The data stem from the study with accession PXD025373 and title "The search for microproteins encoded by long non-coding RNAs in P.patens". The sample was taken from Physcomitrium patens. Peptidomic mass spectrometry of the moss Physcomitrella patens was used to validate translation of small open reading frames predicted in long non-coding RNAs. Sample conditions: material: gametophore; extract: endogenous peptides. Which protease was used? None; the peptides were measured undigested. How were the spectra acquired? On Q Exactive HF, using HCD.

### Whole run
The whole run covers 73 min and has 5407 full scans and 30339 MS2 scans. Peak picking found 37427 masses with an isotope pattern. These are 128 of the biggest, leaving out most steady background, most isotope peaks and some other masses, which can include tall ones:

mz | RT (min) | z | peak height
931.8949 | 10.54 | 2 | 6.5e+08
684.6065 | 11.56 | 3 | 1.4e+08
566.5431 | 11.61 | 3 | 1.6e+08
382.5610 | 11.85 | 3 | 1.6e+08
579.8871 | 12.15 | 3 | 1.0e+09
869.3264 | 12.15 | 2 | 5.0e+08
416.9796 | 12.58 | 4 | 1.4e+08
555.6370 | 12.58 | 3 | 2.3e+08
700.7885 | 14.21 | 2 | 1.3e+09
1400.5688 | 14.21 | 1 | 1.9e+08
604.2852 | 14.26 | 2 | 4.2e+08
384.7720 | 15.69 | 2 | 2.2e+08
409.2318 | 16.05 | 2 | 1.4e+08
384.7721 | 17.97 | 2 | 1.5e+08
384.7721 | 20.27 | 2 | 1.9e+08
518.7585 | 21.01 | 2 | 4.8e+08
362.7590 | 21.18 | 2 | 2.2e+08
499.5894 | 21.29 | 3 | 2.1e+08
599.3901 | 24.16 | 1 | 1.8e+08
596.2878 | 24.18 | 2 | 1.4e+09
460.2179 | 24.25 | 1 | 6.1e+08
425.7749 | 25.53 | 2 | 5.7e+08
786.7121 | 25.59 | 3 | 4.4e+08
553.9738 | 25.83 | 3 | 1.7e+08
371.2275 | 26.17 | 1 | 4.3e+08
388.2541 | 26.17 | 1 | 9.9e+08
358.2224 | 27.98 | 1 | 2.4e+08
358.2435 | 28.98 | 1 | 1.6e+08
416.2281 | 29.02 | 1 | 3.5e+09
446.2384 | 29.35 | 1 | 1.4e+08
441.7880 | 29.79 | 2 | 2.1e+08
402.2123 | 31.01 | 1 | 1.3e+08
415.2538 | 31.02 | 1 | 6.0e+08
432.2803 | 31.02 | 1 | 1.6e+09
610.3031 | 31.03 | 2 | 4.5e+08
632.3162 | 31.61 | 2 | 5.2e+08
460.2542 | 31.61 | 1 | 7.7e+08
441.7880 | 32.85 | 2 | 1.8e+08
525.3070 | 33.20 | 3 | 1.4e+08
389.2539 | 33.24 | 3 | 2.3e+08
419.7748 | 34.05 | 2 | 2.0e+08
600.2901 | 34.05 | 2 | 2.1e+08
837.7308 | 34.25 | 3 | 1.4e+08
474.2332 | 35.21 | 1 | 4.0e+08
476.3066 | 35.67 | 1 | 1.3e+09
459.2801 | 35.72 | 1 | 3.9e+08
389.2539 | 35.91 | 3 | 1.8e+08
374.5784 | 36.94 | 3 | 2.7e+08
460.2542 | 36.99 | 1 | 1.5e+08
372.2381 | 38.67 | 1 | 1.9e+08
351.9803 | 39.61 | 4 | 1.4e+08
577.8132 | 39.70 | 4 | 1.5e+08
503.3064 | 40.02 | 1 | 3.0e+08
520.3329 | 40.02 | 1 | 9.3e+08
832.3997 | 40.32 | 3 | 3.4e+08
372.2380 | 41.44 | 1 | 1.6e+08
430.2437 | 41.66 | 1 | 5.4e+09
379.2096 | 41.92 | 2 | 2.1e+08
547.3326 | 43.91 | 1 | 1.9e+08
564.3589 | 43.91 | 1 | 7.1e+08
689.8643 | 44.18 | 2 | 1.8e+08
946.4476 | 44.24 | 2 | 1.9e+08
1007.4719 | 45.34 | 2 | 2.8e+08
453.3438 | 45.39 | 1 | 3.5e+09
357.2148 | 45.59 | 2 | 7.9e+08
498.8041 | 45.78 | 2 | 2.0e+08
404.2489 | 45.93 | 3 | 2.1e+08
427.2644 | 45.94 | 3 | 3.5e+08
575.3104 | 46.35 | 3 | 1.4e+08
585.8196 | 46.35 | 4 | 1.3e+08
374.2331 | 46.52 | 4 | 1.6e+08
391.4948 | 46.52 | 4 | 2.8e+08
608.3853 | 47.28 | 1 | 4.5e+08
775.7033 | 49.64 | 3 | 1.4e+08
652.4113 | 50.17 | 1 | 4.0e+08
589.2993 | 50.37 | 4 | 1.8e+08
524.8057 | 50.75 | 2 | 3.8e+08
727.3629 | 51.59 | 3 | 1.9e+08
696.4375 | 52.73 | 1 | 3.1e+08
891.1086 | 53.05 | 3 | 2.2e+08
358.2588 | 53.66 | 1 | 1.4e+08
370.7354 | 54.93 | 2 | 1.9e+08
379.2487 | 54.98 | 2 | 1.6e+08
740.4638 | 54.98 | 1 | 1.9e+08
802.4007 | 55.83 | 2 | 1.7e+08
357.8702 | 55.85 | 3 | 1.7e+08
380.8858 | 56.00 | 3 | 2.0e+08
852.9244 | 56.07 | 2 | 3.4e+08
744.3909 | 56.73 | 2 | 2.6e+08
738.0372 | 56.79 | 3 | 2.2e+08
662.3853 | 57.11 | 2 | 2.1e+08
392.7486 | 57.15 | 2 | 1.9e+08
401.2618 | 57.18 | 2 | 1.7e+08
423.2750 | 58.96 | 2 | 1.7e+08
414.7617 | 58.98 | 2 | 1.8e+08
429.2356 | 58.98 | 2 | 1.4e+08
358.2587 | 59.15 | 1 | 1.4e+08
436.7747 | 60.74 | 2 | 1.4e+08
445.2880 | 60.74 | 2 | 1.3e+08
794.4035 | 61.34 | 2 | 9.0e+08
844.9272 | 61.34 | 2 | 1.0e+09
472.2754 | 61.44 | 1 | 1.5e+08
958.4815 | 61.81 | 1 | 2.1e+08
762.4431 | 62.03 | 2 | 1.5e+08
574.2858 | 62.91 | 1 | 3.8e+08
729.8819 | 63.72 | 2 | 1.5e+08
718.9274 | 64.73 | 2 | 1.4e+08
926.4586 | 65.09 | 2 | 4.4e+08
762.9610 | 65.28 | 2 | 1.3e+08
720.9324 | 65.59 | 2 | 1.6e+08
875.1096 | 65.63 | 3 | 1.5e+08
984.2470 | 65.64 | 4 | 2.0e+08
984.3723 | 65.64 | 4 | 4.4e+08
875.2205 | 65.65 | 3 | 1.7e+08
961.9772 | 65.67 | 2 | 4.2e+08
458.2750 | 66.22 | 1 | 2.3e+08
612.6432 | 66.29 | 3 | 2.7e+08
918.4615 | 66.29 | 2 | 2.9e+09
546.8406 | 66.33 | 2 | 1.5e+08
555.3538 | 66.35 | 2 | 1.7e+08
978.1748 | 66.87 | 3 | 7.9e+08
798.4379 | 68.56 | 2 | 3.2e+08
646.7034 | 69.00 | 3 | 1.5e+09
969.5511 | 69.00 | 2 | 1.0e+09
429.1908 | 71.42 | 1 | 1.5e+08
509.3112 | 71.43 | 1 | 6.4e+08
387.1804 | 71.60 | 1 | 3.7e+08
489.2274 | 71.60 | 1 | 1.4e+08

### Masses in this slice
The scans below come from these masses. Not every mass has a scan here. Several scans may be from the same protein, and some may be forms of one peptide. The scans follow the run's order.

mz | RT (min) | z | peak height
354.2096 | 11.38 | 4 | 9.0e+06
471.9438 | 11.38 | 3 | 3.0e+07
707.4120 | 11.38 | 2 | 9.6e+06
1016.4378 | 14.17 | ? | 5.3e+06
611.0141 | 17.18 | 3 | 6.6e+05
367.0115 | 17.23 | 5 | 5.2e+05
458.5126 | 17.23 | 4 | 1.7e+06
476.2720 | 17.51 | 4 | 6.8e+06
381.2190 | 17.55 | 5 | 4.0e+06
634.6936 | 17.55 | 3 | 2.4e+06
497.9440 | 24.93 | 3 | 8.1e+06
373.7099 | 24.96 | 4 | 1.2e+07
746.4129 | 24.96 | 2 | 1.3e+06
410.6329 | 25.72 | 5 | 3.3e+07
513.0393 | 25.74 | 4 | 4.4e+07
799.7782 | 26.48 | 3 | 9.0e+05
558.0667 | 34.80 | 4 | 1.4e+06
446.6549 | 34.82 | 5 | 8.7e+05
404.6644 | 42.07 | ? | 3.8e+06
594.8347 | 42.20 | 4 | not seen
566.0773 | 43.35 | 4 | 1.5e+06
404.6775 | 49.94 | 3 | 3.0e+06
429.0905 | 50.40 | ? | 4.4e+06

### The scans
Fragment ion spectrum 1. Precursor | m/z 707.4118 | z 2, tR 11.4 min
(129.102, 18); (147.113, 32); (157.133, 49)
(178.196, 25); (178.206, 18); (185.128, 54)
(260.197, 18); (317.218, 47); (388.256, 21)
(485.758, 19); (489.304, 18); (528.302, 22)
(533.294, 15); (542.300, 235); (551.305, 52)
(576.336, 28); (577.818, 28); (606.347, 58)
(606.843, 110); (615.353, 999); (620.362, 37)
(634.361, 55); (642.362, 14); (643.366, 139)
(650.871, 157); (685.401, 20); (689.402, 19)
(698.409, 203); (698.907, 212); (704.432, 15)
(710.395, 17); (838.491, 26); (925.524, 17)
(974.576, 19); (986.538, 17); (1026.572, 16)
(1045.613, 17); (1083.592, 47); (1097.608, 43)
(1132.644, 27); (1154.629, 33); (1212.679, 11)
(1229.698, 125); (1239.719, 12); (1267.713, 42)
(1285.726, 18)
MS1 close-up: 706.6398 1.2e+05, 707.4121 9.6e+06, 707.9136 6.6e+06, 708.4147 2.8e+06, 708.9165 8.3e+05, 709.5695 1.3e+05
Peak annotations:
m/z 615.353: y12^2
m/z 698.907: precursor-NH3^2
m/z 698.409: precursor-H2O^2
m/z 650.871: y13^2
m/z 1229.698: y12
m/z 606.843: y12-NH3^2
m/z 606.347: y12-H2O^2
m/z 634.361: b13^2
m/z 185.128: b2
m/z 157.133: a2
m/z 317.218: y3
m/z 1097.608: b11
m/z 1267.713: b13
m/z 1154.629: b12
m/z 147.113: y1
m/z 576.336: y6
m/z 577.818: b12^2
m/z 1132.644: y11
m/z 838.491: b8
m/z 388.256: y4
m/z 974.576: y9
m/z 489.304: y5
m/z 260.197: y2
m/z 129.102: y1-H2O
m/z 1045.613: y10
m/z 925.524: b9
m/z 710.395: b7
m/z 1026.572: b10
m/z 704.432: y7
m/z 642.362: y13-NH3^2
m/z 1239.719: a13
m/z 1212.679: y12-NH3
Best candidate: LAPSANRKSTAGLK
Chance of being right: 99%

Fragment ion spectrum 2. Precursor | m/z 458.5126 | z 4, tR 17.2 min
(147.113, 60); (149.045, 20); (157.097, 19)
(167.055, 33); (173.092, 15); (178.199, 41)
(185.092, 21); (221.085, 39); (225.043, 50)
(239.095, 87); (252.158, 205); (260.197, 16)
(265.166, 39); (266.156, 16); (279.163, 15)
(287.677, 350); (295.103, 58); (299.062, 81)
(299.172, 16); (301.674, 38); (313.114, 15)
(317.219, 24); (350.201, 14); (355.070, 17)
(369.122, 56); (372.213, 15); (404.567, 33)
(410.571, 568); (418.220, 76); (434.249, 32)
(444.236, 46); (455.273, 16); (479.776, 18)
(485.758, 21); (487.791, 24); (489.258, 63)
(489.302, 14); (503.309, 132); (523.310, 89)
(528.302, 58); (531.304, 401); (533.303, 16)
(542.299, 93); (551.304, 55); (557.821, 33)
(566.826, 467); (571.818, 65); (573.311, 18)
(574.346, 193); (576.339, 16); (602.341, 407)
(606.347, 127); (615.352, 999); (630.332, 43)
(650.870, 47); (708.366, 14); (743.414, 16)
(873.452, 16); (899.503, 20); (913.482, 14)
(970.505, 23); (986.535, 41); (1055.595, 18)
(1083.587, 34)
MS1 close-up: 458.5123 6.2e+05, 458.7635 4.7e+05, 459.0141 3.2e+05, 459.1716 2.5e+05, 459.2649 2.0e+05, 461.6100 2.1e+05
Compared with scan 1, the neutral mass is about 417.21 Da heavier. The peaks in common include scan 1's y1, y2, y3, y5, y6, y12^2 and y13^2. Moved by the same mass: scan 1's b2 to 602.341 (b6 here).
Peak annotations:
m/z 615.352: y12^2
m/z 410.571: y12^3
m/z 566.826: y11^2
m/z 602.341: b6
m/z 531.304: b5
m/z 574.346: a6
m/z 503.309: a5
m/z 606.347: y12-H2O^2
m/z 523.310: y10^2
m/z 418.220: b4
m/z 147.113: y1
m/z 650.870: y13^2
m/z 301.674: b6^2
m/z 557.821: y11-H2O^2
m/z 434.249: y13^3
m/z 487.791: y9^2
m/z 317.219: y3
m/z 185.092: PS internal
m/z 157.097: PS-CO internal
m/z 266.156: b5^2
m/z 576.339: y6
m/z 260.197: y2
m/z 173.092: TA internal
m/z 350.201: b7^2
m/z 489.302: y5
Best candidate: GRFGLAPSANRKSTAGLK
Chance of being right: 99%

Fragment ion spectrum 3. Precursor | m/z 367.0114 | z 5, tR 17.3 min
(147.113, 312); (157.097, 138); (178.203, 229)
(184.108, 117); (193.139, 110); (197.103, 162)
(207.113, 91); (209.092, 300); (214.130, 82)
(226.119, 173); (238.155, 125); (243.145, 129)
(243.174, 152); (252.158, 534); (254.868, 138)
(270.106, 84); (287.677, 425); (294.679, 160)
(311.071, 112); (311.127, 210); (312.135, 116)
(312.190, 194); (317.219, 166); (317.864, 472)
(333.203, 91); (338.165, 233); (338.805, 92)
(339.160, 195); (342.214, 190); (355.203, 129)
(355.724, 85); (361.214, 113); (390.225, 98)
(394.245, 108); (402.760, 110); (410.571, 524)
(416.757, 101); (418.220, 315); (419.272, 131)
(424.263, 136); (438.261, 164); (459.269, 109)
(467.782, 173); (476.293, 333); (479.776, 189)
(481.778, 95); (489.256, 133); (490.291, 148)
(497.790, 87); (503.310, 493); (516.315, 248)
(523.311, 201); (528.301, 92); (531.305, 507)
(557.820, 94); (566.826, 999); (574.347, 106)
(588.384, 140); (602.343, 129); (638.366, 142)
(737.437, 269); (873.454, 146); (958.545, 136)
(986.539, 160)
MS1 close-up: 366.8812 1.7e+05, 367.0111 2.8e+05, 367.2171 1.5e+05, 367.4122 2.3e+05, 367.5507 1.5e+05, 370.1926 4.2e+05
Same neutral mass as scan 2, at another charge and at about the same time. Shared peaks include scan 2's b4, b5, b6, y1, y3, y10^2, y11^2 and y12^3.
Peak annotations:
m/z 566.826: y11^2
m/z 410.571: y12^3
m/z 531.305: b5
m/z 503.310: a5
m/z 418.220: b4
m/z 147.113: y1
m/z 523.311: y10^2
m/z 317.219: y3
m/z 197.103: b2-NH3
m/z 602.343: b6
m/z 574.347: a6
m/z 390.225: a4
m/z 557.820: y11-H2O^2
m/z 333.203: a3
m/z 214.130: b2
Best candidate: GRFGLAPSANRKSTAGLK
Chance of being right: 90%

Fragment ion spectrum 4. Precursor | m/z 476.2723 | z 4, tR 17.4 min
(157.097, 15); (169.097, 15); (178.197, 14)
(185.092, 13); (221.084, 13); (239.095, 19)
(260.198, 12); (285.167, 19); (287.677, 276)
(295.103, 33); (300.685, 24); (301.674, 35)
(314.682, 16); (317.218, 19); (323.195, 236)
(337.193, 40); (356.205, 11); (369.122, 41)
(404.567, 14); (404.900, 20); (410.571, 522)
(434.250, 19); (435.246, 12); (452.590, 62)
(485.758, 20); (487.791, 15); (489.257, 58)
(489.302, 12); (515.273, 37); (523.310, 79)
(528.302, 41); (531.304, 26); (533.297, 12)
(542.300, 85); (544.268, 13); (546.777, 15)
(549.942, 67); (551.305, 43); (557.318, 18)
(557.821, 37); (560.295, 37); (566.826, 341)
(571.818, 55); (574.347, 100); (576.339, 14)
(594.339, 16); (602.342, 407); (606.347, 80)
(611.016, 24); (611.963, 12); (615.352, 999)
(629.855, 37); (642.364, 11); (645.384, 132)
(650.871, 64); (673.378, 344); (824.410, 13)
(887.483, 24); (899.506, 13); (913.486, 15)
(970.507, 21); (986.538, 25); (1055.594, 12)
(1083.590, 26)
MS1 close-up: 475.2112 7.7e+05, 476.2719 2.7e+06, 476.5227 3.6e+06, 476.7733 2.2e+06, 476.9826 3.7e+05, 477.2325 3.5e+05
Relative to scan 2, the neutral mass is about 71.04 Da heavier. Recurring here: scan 2's y6, y9^2, y10^2, y11^2, y12^2, y12^3, y13^2 and y13^3. Moved by the same mass, divided by the ion's charge: scan 2's b4 to 489.257 (b5 here), b5 to 602.342 (b6 here), b5^2 to 301.674 (b6^2 here), b6 to 673.378 (b7 here), b6^2 to 337.193 (b7^2 here).
Peak annotations:
m/z 615.352: y12^2
m/z 410.571: y12^3
m/z 602.342: b6
m/z 673.378: b7
m/z 566.826: y11^2
m/z 645.384: a7
m/z 574.347: a6
m/z 606.347: y12-H2O^2
m/z 523.310: y10^2
m/z 650.871: y13^2
m/z 489.257: b5
m/z 337.193: b7^2
m/z 557.821: y11-H2O^2
m/z 301.674: b6^2
m/z 611.016: y18^3
m/z 434.250: y13^3
m/z 317.218: y3
m/z 285.167: b3
m/z 157.097: PS-CO internal
m/z 169.097: AP internal
m/z 487.791: y9^2
m/z 576.339: y6
m/z 185.092: PS internal
m/z 489.302: y5
m/z 260.198: y2
m/z 642.364: y13-NH3^2
Best candidate: AGRFGLAPSANRKSTAGLK
Chance of being right: 99%

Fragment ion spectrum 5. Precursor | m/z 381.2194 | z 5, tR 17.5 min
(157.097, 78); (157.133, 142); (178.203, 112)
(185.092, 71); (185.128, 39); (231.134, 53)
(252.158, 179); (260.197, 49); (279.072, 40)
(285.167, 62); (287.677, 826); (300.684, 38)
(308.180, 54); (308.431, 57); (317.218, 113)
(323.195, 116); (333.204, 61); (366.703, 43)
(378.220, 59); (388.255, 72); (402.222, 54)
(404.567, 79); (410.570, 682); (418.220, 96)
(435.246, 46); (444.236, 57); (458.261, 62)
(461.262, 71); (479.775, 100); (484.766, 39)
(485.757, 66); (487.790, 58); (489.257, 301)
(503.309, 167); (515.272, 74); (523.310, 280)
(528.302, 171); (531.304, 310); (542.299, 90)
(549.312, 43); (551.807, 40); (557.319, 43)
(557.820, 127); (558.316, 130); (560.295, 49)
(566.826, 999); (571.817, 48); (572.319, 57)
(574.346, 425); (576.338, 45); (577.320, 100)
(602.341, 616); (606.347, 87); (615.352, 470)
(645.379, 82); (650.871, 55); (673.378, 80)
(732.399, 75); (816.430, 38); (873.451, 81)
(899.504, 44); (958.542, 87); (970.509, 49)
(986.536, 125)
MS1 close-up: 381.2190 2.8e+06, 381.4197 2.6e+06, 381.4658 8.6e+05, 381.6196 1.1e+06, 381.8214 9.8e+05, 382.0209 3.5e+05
Same neutral mass as scan 4, at another charge and at about the same time. Shared peaks include that scan's y3, y6, y9^2, y10^2, y11^2, y12^2, y12^3 and y13^2.
Peak annotations:
m/z 566.826: y11^2
m/z 410.570: y12^3
m/z 602.341: b6
m/z 615.352: y12^2
m/z 574.346: a6
m/z 489.257: b5
m/z 523.310: y10^2
m/z 157.133: LA-CO internal
m/z 558.316: y11-H2O^2 iso1
m/z 557.820: y11-H2O^2
m/z 317.218: y3
m/z 418.220: GRFG internal
m/z 606.347: y12-H2O^2
m/z 645.379: a7
m/z 673.378: b7
m/z 157.097: PS-CO internal
m/z 388.255: y4
m/z 185.092: PS internal
m/z 461.262: a5
m/z 285.167: b3
m/z 378.220: y11^3
m/z 487.790: y9^2
m/z 650.871: y13^2
m/z 260.197: y2
m/z 576.338: y6
m/z 185.128: LA internal
Best candidate: AGRFGLAPSANRKSTAGLK
Chance of being right: 99%

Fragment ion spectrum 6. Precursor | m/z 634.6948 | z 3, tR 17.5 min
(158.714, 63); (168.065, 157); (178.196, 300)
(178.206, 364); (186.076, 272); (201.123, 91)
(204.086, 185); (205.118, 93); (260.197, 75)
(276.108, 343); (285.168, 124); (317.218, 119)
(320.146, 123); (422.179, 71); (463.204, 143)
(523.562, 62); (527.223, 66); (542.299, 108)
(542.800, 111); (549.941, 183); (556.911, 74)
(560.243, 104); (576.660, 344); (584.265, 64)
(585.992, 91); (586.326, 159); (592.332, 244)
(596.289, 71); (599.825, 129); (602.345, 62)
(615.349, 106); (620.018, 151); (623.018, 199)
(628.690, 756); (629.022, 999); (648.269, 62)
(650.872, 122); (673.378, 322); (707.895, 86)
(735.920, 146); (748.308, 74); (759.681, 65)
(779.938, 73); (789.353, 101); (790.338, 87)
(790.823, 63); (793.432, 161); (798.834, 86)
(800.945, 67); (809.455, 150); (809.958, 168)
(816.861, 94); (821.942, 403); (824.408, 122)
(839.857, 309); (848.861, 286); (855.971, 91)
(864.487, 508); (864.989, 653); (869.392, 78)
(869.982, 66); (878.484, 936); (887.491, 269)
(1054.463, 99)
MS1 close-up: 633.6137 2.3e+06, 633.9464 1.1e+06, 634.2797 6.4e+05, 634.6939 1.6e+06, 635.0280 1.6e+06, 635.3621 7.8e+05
Same neutral mass as scan 5, in a different charge state and at about the same time. Recurring here: that scan's b3, b6, b7, y2, y3, y12^2 and y13^2.
Peak annotations:
m/z 629.022: precursor-NH3^3
m/z 878.484: b18^2
m/z 628.690: precursor-H2O^3
m/z 821.942: b17^2
m/z 673.378: b7
m/z 809.958: y16^2 iso1
m/z 793.432: b16^2
m/z 809.455: y16^2
m/z 735.920: y15^2
m/z 599.825: b12^2
m/z 285.168: b3
m/z 650.872: y13^2
m/z 317.218: y3
m/z 615.349: y12^2
m/z 260.197: y2
m/z 800.945: y16-NH3^2
m/z 869.982: b18-NH3^2
m/z 602.345: b6
Best candidate: AGRFGLAPSANRKSTAGLK
Chance of being right: 99%

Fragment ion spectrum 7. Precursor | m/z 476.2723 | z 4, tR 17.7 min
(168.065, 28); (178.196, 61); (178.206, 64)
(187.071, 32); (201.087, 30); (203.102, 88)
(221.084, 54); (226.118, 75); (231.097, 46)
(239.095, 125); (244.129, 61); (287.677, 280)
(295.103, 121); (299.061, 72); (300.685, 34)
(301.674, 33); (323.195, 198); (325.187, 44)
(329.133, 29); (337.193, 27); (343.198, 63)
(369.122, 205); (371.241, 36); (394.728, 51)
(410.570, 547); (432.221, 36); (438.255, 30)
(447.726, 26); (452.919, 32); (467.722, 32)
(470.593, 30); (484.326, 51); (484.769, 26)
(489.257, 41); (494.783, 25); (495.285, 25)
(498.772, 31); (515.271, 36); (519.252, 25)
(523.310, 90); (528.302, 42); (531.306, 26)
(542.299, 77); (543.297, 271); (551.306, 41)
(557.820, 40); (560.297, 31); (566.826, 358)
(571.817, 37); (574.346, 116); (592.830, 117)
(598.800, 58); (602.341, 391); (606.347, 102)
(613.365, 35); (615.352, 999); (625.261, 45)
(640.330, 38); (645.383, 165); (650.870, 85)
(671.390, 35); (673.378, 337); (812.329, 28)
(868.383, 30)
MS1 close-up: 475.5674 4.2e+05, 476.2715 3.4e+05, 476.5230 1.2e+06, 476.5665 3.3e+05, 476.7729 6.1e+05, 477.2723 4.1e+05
The same precursor as scan 4 and at about the same time. The peaks in common include scan 4's b6^2, b7, b7^2, y10^2, y11^2, y12^2, y12^3 and y13^2.
Peak annotations:
m/z 615.352: y12^2
m/z 410.570: y12^3
m/z 602.341: b6
m/z 566.826: y11^2
m/z 673.378: b7
m/z 645.383: a7
m/z 574.346: a6
m/z 606.347: y12-H2O^2
m/z 523.310: y10^2
m/z 650.870: y13^2
m/z 343.198: TAGL internal
m/z 489.257: b5
m/z 557.820: y11-H2O^2
m/z 301.674: b6^2
m/z 337.193: b7^2
Best candidate: AGRFGLAPSANRKSTAGLK
Chance of being right: 90%

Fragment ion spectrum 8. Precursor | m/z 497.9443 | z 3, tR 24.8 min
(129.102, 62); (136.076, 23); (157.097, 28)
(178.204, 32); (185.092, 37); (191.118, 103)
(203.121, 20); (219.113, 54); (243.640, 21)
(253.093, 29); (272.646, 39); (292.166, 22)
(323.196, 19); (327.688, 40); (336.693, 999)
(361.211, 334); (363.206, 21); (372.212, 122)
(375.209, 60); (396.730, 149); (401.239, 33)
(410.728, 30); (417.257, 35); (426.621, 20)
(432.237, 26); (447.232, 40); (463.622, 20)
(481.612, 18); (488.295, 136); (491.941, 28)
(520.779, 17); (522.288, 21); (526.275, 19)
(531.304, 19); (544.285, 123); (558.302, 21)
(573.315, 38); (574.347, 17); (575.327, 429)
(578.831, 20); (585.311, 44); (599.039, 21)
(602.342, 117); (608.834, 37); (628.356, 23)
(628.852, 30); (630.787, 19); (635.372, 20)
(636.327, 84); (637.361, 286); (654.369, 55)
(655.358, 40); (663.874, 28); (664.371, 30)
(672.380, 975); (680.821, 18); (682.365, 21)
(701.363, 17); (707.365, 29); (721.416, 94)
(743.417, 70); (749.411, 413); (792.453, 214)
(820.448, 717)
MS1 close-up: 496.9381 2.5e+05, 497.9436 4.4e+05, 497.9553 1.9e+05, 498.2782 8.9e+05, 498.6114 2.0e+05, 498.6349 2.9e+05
Peak annotations:
m/z 336.693: y6^2
m/z 672.380: y6
m/z 820.448: b8
m/z 575.327: y5
m/z 749.411: b7
m/z 637.361: y12^2
m/z 792.453: a8
m/z 488.295: y4
m/z 372.212: y7^2
m/z 191.118: a2
m/z 721.416: a7
m/z 636.327: b6
m/z 743.417: y7
m/z 129.102: y1-H2O
m/z 375.209: b7^2
m/z 654.369: y6-H2O
m/z 219.113: b2
m/z 327.688: y6-H2O^2
m/z 655.358: y6-NH3
m/z 185.092: PS internal
m/z 417.257: y3
m/z 410.728: b8^2
m/z 664.371: y13-NH3^2
m/z 628.852: y12-NH3^2
m/z 663.874: y13-H2O^2
m/z 491.941: precursor-H2O^3
m/z 157.097: PS-CO internal
m/z 432.237: b4
m/z 628.356: y12-H2O^2
m/z 522.288: y10-NH3^2
m/z 363.206: y7-H2O^2
m/z 558.302: y5-NH3
m/z 526.275: PSANR internal
Best candidate: FAGRFGLAPSANRK
Chance of being right: 99%

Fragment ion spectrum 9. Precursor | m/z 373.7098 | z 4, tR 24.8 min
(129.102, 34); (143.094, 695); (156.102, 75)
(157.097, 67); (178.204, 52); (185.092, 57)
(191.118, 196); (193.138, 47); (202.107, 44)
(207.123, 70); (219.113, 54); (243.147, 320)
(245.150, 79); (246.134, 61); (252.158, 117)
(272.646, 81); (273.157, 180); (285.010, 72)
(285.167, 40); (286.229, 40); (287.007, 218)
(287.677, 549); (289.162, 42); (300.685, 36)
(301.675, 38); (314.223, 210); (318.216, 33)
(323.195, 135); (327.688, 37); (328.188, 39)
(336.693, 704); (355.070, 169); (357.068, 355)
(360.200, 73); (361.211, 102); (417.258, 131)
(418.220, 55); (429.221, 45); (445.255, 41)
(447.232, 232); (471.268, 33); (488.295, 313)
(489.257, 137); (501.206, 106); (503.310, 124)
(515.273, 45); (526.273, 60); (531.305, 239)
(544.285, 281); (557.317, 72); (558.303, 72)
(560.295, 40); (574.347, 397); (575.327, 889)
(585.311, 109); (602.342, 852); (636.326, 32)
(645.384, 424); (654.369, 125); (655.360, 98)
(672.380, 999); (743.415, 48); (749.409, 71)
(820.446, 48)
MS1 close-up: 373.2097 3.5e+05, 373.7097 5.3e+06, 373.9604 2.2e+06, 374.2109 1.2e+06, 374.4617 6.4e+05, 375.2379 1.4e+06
The same neutral mass as scan 8, at another charge and at about the same time. Recurring here: scan 8's b7, b8, y3, y4, y5, y6, y6^2 and y7.
Peak annotations:
m/z 672.380: y6
m/z 575.327: y5
m/z 336.693: y6^2
m/z 488.295: y4
m/z 191.118: a2
m/z 417.258: y3
m/z 654.369: y6-H2O
m/z 655.360: y6-NH3
m/z 557.317: y5-H2O
m/z 558.303: y5-NH3
m/z 749.409: b7
m/z 526.273: PSANR internal
m/z 418.220: GRFG internal
m/z 219.113: b2
m/z 743.415: y7
m/z 820.446: b8
m/z 429.221: SANR internal
m/z 285.167: AGR internal
m/z 327.688: y6-H2O^2
m/z 129.102: y1-H2O
m/z 471.268: y4-NH3
m/z 636.326: b6
Best candidate: FAGRFGLAPSANRK
Chance of being right: 99%

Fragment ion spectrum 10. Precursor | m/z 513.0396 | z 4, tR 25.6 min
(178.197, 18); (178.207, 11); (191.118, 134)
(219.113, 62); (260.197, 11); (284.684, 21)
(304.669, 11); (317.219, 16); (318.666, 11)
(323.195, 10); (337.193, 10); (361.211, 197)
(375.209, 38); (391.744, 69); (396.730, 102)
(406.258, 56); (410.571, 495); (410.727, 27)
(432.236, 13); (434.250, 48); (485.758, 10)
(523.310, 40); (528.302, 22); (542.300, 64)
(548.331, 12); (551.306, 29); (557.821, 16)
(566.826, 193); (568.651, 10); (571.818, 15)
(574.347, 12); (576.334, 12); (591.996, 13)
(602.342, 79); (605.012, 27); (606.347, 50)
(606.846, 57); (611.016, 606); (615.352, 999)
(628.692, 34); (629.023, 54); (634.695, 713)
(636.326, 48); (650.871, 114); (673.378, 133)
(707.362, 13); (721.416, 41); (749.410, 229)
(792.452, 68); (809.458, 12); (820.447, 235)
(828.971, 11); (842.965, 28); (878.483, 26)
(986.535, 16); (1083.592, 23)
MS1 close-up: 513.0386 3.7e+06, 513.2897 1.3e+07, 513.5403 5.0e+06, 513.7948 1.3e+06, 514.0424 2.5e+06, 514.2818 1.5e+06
Relative to scan 6, this peptide measures about 147.07 Da heavier. Shared peaks include scan 6's y2, y3, y12^2, y13^2 and y16^2. Shifted by that mass: scan 6's b3 to 432.236 (b4 here), b6 to 749.410 (b7 here), b7 to 820.447 (b8 here).
Peak annotations:
m/z 615.352: y12^2
m/z 634.695: y19^3
m/z 611.016: y18^3
m/z 410.571: y12^3
m/z 820.447: b8
m/z 749.410: b7
m/z 566.826: y11^2
m/z 191.118: a2
m/z 650.871: y13^2
m/z 792.452: a8
m/z 219.113: b2
m/z 606.846: y12-NH3^2
m/z 606.347: y12-H2O^2
m/z 434.250: y13^3
m/z 636.326: b6
m/z 721.416: a7
m/z 523.310: y10^2
m/z 375.209: b7^2
m/z 410.727: b8^2
m/z 557.821: y11-H2O^2
m/z 317.219: y3
m/z 432.236: b4
m/z 809.458: y16^2
m/z 576.334: y6
m/z 318.666: b6^2
m/z 260.197: y2
Best candidate: FAGRFGLAPSANRKSTAGLK
Chance of being right: 99%

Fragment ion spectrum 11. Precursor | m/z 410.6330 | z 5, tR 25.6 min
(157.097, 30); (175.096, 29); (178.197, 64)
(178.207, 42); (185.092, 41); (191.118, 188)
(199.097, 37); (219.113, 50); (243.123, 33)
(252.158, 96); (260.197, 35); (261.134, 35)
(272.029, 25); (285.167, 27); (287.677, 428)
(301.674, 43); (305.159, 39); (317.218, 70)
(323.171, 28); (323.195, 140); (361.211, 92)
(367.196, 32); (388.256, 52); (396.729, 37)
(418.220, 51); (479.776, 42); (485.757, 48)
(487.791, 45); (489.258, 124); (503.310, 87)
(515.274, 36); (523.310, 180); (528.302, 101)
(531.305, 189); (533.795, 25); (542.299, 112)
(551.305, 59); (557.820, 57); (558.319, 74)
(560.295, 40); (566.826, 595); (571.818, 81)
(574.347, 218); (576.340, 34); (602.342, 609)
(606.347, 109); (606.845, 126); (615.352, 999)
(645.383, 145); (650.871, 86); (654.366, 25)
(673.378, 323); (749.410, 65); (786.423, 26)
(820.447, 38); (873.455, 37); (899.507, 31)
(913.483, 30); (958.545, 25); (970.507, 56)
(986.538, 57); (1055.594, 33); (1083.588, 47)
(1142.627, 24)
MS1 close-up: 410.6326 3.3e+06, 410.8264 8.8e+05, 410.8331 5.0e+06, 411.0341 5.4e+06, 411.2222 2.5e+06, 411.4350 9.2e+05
The same neutral mass as scan 10, in a different charge state and at about the same time. Shared peaks include that scan's b8, y2, y3, y6, y10^2, y11^2, y12^2 and y13^2.
Peak annotations:
m/z 615.352: y12^2
m/z 566.826: y11^2
m/z 191.118: a2
m/z 523.310: y10^2
m/z 606.845: y12-H2O^2 iso1
m/z 606.347: y12-H2O^2
m/z 650.871: y13^2
m/z 558.319: y6-H2O
m/z 317.218: y3
m/z 749.410: b7
m/z 557.820: y11-H2O^2
m/z 388.256: y4
m/z 418.220: GRFG internal
m/z 219.113: b2
m/z 487.791: y9^2
m/z 185.092: PS internal
m/z 820.447: b8
m/z 260.197: y2
m/z 576.340: y6
m/z 157.097: PS-CO internal
m/z 285.167: AGR internal
m/z 654.366: PSANRK internal
Best candidate: FAGRFGLAPSANRKSTAGLK
Chance of being right: 99%

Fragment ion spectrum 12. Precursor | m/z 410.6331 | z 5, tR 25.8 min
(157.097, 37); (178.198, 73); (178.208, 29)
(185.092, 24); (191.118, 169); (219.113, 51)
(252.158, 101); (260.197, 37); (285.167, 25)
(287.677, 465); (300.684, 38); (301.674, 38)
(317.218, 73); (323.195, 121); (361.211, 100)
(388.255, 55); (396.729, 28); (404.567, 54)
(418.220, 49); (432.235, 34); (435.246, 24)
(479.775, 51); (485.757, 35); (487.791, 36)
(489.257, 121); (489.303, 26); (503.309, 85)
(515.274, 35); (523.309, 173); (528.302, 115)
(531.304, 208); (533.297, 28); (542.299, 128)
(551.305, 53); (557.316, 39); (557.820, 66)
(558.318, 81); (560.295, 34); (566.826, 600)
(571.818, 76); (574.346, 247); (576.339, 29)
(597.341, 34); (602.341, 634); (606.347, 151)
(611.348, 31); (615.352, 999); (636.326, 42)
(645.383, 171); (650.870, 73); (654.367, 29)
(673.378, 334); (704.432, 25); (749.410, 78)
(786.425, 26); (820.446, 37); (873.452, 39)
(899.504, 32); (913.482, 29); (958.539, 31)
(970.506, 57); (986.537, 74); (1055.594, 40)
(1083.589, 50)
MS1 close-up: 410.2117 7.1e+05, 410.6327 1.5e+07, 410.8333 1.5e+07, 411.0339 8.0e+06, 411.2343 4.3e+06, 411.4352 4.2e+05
The same neutral mass as scan 10, in a different charge state and at about the same time. Recurring here: that scan's b8, y2, y3, y6, y10^2, y11^2, y12^2 and y13^2.
Peak annotations:
m/z 615.352: y12^2
m/z 566.826: y11^2
m/z 523.309: y10^2
m/z 191.118: a2
m/z 606.347: y12-H2O^2
m/z 558.318: y11-H2O^2 iso1
m/z 749.410: b7
m/z 650.870: y13^2
m/z 317.218: y3
m/z 557.820: y11-H2O^2
m/z 388.255: y4
m/z 219.113: b2
m/z 418.220: GRFG internal
m/z 636.326: b6
m/z 820.446: b8
m/z 157.097: PS-CO internal
m/z 260.197: y2
m/z 487.791: y9^2
m/z 432.235: b4
m/z 654.367: PSANRK internal
m/z 576.339: y6
m/z 489.303: y5
m/z 285.167: AGR internal
m/z 704.432: y7
m/z 185.092: PS internal
Best candidate: FAGRFGLAPSANRKSTAGLK
Chance of being right: 99%

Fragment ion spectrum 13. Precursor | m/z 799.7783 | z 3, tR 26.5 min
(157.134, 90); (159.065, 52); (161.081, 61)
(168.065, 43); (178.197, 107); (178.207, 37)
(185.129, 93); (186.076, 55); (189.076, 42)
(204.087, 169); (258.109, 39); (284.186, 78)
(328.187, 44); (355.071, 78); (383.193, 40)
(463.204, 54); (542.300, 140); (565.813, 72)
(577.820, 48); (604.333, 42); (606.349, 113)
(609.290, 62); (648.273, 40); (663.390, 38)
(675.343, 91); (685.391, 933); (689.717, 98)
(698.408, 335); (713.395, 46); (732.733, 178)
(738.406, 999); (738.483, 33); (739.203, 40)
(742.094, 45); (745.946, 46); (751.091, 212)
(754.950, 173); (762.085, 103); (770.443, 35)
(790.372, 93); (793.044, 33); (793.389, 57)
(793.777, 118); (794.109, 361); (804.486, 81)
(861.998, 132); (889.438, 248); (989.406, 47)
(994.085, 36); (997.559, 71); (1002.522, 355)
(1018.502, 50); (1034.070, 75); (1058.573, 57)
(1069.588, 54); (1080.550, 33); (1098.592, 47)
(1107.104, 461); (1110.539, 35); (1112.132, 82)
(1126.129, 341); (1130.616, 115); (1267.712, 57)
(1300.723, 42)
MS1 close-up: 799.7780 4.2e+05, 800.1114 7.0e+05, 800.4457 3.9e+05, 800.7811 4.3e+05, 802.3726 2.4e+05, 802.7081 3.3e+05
Compared with scan 1, this peptide measures about 983.50 Da heavier. The peaks in common include that scan's b2, b12^2 and b13. Moved by the same mass, divided by the ion's charge: that scan's b13^2 to 1126.129 (b22^2 here), y1 to 1130.616 (y10 here), y3 to 1300.723 (y12 here), y12^2 to 1107.104 (y21^2 here).
Peak annotations:
m/z 738.406: y21^3
m/z 1107.104: y21^2
m/z 794.109: precursor-NH3^3
m/z 1002.522: y9
m/z 1126.129: b22^2
m/z 698.408: b14^2
m/z 889.438: y8
m/z 754.950: b15^2
m/z 861.998: b17^2
m/z 793.777: precursor-H2O^3
m/z 1130.616: y10
m/z 762.085: y22^3
m/z 185.129: b2
m/z 790.372: y7
m/z 675.343: y6
m/z 157.134: a2
m/z 804.486: b16^2
m/z 565.813: y10^2
m/z 997.559: b19^2
m/z 1058.573: y20^2
m/z 1267.712: b13
m/z 1069.588: b21^2
m/z 577.820: b12^2
m/z 1098.592: y21-NH3^2
m/z 745.946: b15-H2O^2
m/z 328.187: LVD internal
m/z 1300.723: y12
Best candidate: LAPSANRKSTAGLKLVDRDSGLQ
Chance of being right: 99%

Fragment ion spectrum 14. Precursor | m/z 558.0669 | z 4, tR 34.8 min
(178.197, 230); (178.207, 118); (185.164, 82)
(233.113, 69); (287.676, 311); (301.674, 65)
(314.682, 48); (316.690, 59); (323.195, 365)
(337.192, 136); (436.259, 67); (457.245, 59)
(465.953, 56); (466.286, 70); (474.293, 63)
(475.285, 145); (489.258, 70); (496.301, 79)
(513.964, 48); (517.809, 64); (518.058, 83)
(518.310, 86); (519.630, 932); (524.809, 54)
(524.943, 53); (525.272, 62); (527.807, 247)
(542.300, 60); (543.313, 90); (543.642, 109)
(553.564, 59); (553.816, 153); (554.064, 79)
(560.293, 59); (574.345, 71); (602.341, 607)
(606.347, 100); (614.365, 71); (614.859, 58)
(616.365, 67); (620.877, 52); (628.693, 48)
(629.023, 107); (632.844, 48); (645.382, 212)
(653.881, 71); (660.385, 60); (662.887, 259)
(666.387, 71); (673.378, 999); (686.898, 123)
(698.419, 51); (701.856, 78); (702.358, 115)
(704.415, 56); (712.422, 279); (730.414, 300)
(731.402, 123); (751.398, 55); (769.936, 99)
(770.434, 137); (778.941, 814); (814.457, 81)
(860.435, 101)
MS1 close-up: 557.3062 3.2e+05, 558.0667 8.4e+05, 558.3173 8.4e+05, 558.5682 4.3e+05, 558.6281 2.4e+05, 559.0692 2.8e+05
Compared with scan 6, the neutral mass is about 327.18 Da heavier. The peaks in common include scan 6's b6 and b7. Moved by the same mass, divided by the ion's charge: that scan's y12^2 to 778.941 (y15^2 here), y13^2 to 814.457 (y16^2 here).
Peak annotations:
m/z 673.378: b7
m/z 519.630: y15^3
m/z 778.941: y15^2
m/z 602.341: b6
m/z 730.414: y14^2
m/z 645.382: a7
m/z 553.816: precursor-NH3^4
m/z 770.434: b8
m/z 337.192: b7^2
m/z 686.898: y13^2
m/z 543.642: y16^3 iso1
m/z 629.023: b19^3 iso1
m/z 769.936: y15-H2O^2
m/z 543.313: y16^3
m/z 814.457: y16^2
m/z 554.064: precursor-NH3^4 iso1
m/z 666.387: b20^3
m/z 574.345: a6
m/z 489.258: b5
m/z 233.113: y2
m/z 301.674: b6^2
m/z 474.293: y4
m/z 553.564: precursor-H2O^4
m/z 628.693: b19^3
Best candidate: AGRFGLAPSANRKSTAGLKLVD
Chance of being right: 90%

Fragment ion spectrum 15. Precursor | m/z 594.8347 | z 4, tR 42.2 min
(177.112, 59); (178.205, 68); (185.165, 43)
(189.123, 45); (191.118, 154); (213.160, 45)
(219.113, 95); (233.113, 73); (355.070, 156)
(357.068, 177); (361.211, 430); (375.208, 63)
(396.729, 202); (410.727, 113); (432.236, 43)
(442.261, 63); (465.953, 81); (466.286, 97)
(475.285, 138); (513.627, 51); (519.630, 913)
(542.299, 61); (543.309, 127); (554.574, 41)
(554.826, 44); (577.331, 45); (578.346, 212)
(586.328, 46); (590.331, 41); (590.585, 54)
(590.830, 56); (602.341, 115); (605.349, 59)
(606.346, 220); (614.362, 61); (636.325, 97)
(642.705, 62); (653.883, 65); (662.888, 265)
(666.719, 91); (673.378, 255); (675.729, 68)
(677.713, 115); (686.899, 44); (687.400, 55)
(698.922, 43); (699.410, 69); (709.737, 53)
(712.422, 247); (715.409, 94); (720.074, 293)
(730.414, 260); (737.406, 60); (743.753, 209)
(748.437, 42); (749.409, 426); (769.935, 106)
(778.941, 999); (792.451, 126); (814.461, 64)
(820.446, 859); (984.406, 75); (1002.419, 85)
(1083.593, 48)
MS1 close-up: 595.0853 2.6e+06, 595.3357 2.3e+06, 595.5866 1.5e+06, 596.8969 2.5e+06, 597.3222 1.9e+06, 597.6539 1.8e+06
Relative to scan 14, this peptide measures about 147.07 Da heavier. The peaks in common include scan 14's y2, y13^2, y14^2, y15^2, y15^3, y16^2 and y16^3. Moved by the same mass, divided by the ion's charge: scan 14's b5 to 636.325 (b6 here), b6 to 749.409 (b7 here), b6^2 to 375.208 (b7^2 here), b7 to 820.446 (b8 here), b7^2 to 410.727 (b8^2 here).
Peak annotations:
m/z 778.941: y15^2
m/z 519.630: y15^3
m/z 820.446: b8
m/z 749.409: b7
m/z 720.074: y21^3
m/z 730.414: y14^2
m/z 743.753: y22^3
m/z 191.118: a2
m/z 543.309: y16^3
m/z 792.451: a8
m/z 677.713: b20^3
m/z 410.727: b8^2
m/z 769.935: y15-H2O^2
m/z 636.325: b6
m/z 219.113: b2
m/z 715.409: b21^3
m/z 233.113: y2
m/z 814.461: y16^2
m/z 375.208: b7^2
m/z 737.406: b14^2
m/z 590.830: precursor-H2O^4 iso2
m/z 687.400: y13^2 iso1
m/z 590.585: precursor-H2O^4 iso1
m/z 213.160: LV internal
m/z 686.899: y13^2
m/z 185.165: LV-CO internal
m/z 432.236: b4
m/z 748.437: b22^3
m/z 590.331: precursor-H2O^4
Best candidate: FAGRFGLAPSANRKSTAGLKLVD
Chance of being right: 99%

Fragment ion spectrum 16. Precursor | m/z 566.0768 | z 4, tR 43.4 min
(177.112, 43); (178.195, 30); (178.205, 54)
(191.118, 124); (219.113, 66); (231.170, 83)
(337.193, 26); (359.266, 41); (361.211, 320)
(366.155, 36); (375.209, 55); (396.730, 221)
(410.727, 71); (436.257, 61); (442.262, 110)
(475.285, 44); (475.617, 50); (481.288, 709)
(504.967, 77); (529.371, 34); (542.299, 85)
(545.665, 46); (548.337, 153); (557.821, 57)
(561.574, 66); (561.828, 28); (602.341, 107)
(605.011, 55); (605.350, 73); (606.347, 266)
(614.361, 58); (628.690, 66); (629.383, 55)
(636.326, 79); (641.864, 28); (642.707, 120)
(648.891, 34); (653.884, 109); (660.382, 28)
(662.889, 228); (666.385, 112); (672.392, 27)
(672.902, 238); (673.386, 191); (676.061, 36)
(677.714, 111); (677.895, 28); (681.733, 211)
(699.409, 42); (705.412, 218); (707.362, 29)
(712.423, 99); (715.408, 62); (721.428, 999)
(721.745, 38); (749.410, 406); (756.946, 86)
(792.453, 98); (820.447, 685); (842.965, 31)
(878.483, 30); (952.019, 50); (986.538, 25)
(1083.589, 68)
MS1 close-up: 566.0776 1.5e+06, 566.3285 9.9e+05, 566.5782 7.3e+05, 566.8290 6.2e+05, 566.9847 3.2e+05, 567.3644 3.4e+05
Compared with scan 15, the neutral mass is about 115.03 Da lighter. Shared peaks include that scan's b2, b6, b7, b7^2, b8, b8^2, b20^3 and b21^3. Shifted by that mass, divided by the ion's charge: that scan's y13^2 to 629.383 (y12^2 here), y14^2 to 672.902 (y13^2 here), y15^2 to 721.428 (y14^2 here), y15^3 to 481.288 (y14^3 here), y16^2 to 756.946 (y15^2 here).
Peak annotations:
m/z 721.428: y14^2
m/z 481.288: y14^3
m/z 820.447: b8
m/z 749.410: b7
m/z 672.902: y13^2
m/z 705.412: y21^3
m/z 681.733: y20^3
m/z 191.118: a2
m/z 677.714: b20^3
m/z 712.423: y14-H2O^2
m/z 792.453: a8
m/z 756.946: y15^2
m/z 231.170: y2
m/z 636.326: b6
m/z 504.967: y15^3
m/z 410.727: b8^2
m/z 561.574: precursor-H2O^4
m/z 219.113: b2
m/z 715.408: b21^3
m/z 375.209: b7^2
m/z 629.383: y12^2
m/z 952.019: b19^2
m/z 359.266: y3
m/z 529.371: y5
m/z 561.828: precursor-H2O^4 iso1
Best candidate: FAGRFGLAPSANRKSTAGLKLV
Chance of being right: 99%

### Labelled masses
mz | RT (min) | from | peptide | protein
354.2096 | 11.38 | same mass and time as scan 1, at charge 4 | LAPSANRKSTAGLK | PSI-K (A0A2K1KU02)
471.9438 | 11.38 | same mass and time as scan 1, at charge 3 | LAPSANRKSTAGLK | PSI-K (A0A2K1KU02)
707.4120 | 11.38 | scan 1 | LAPSANRKSTAGLK | PSI-K (A0A2K1KU02)
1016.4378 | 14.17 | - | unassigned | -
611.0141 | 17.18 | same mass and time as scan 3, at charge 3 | GRFGLAPSANRKSTAGLK | PSI-K (A0A2K1KU02)
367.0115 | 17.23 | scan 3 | GRFGLAPSANRKSTAGLK | PSI-K (A0A2K1KU02)
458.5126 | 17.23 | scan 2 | GRFGLAPSANRKSTAGLK | PSI-K (A0A2K1KU02)
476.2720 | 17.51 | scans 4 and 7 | AGRFGLAPSANRKSTAGLK | PSI-K (A0A2K1KU02)
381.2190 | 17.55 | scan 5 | AGRFGLAPSANRKSTAGLK | PSI-K (A0A2K1KU02)
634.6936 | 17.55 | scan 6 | AGRFGLAPSANRKSTAGLK | PSI-K (A0A2K1KU02)
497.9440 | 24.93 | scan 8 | FAGRFGLAPSANRK | PSI-K (A0A2K1KU02)
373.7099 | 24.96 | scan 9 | FAGRFGLAPSANRK | PSI-K (A0A2K1KU02)
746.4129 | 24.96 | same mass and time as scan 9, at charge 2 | FAGRFGLAPSANRK | PSI-K (A0A2K1KU02)
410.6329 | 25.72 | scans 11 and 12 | FAGRFGLAPSANRKSTAGLK | PSI-K (A0A2K1KU02)
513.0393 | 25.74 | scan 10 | FAGRFGLAPSANRKSTAGLK | PSI-K (A0A2K1KU02)
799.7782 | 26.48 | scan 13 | LAPSANRKSTAGLKLVDRDSGLQ | PSI-K (A0A2K1KU02)
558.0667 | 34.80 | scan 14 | AGRFGLAPSANRKSTAGLKLVD | PSI-K (A0A2K1KU02)
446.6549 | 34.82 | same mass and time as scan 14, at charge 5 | AGRFGLAPSANRKSTAGLKLVD | PSI-K (A0A2K1KU02)
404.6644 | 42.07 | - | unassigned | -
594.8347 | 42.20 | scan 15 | FAGRFGLAPSANRKSTAGLKLVD | PSI-K (A0A2K1KU02)
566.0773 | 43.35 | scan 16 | FAGRFGLAPSANRKSTAGLKLV | PSI-K (A0A2K1KU02)
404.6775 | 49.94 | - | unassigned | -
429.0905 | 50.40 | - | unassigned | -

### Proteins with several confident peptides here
- Scans 1, 2, 3, 4, 5, 6, 7, 8, 9, 10, 11, 12, 13, 14, 15 and 16: 9 peptides of PSI-K (LOC112280125, A0A2K1KU02). These scans cover residues 68-96 of its 132 residues.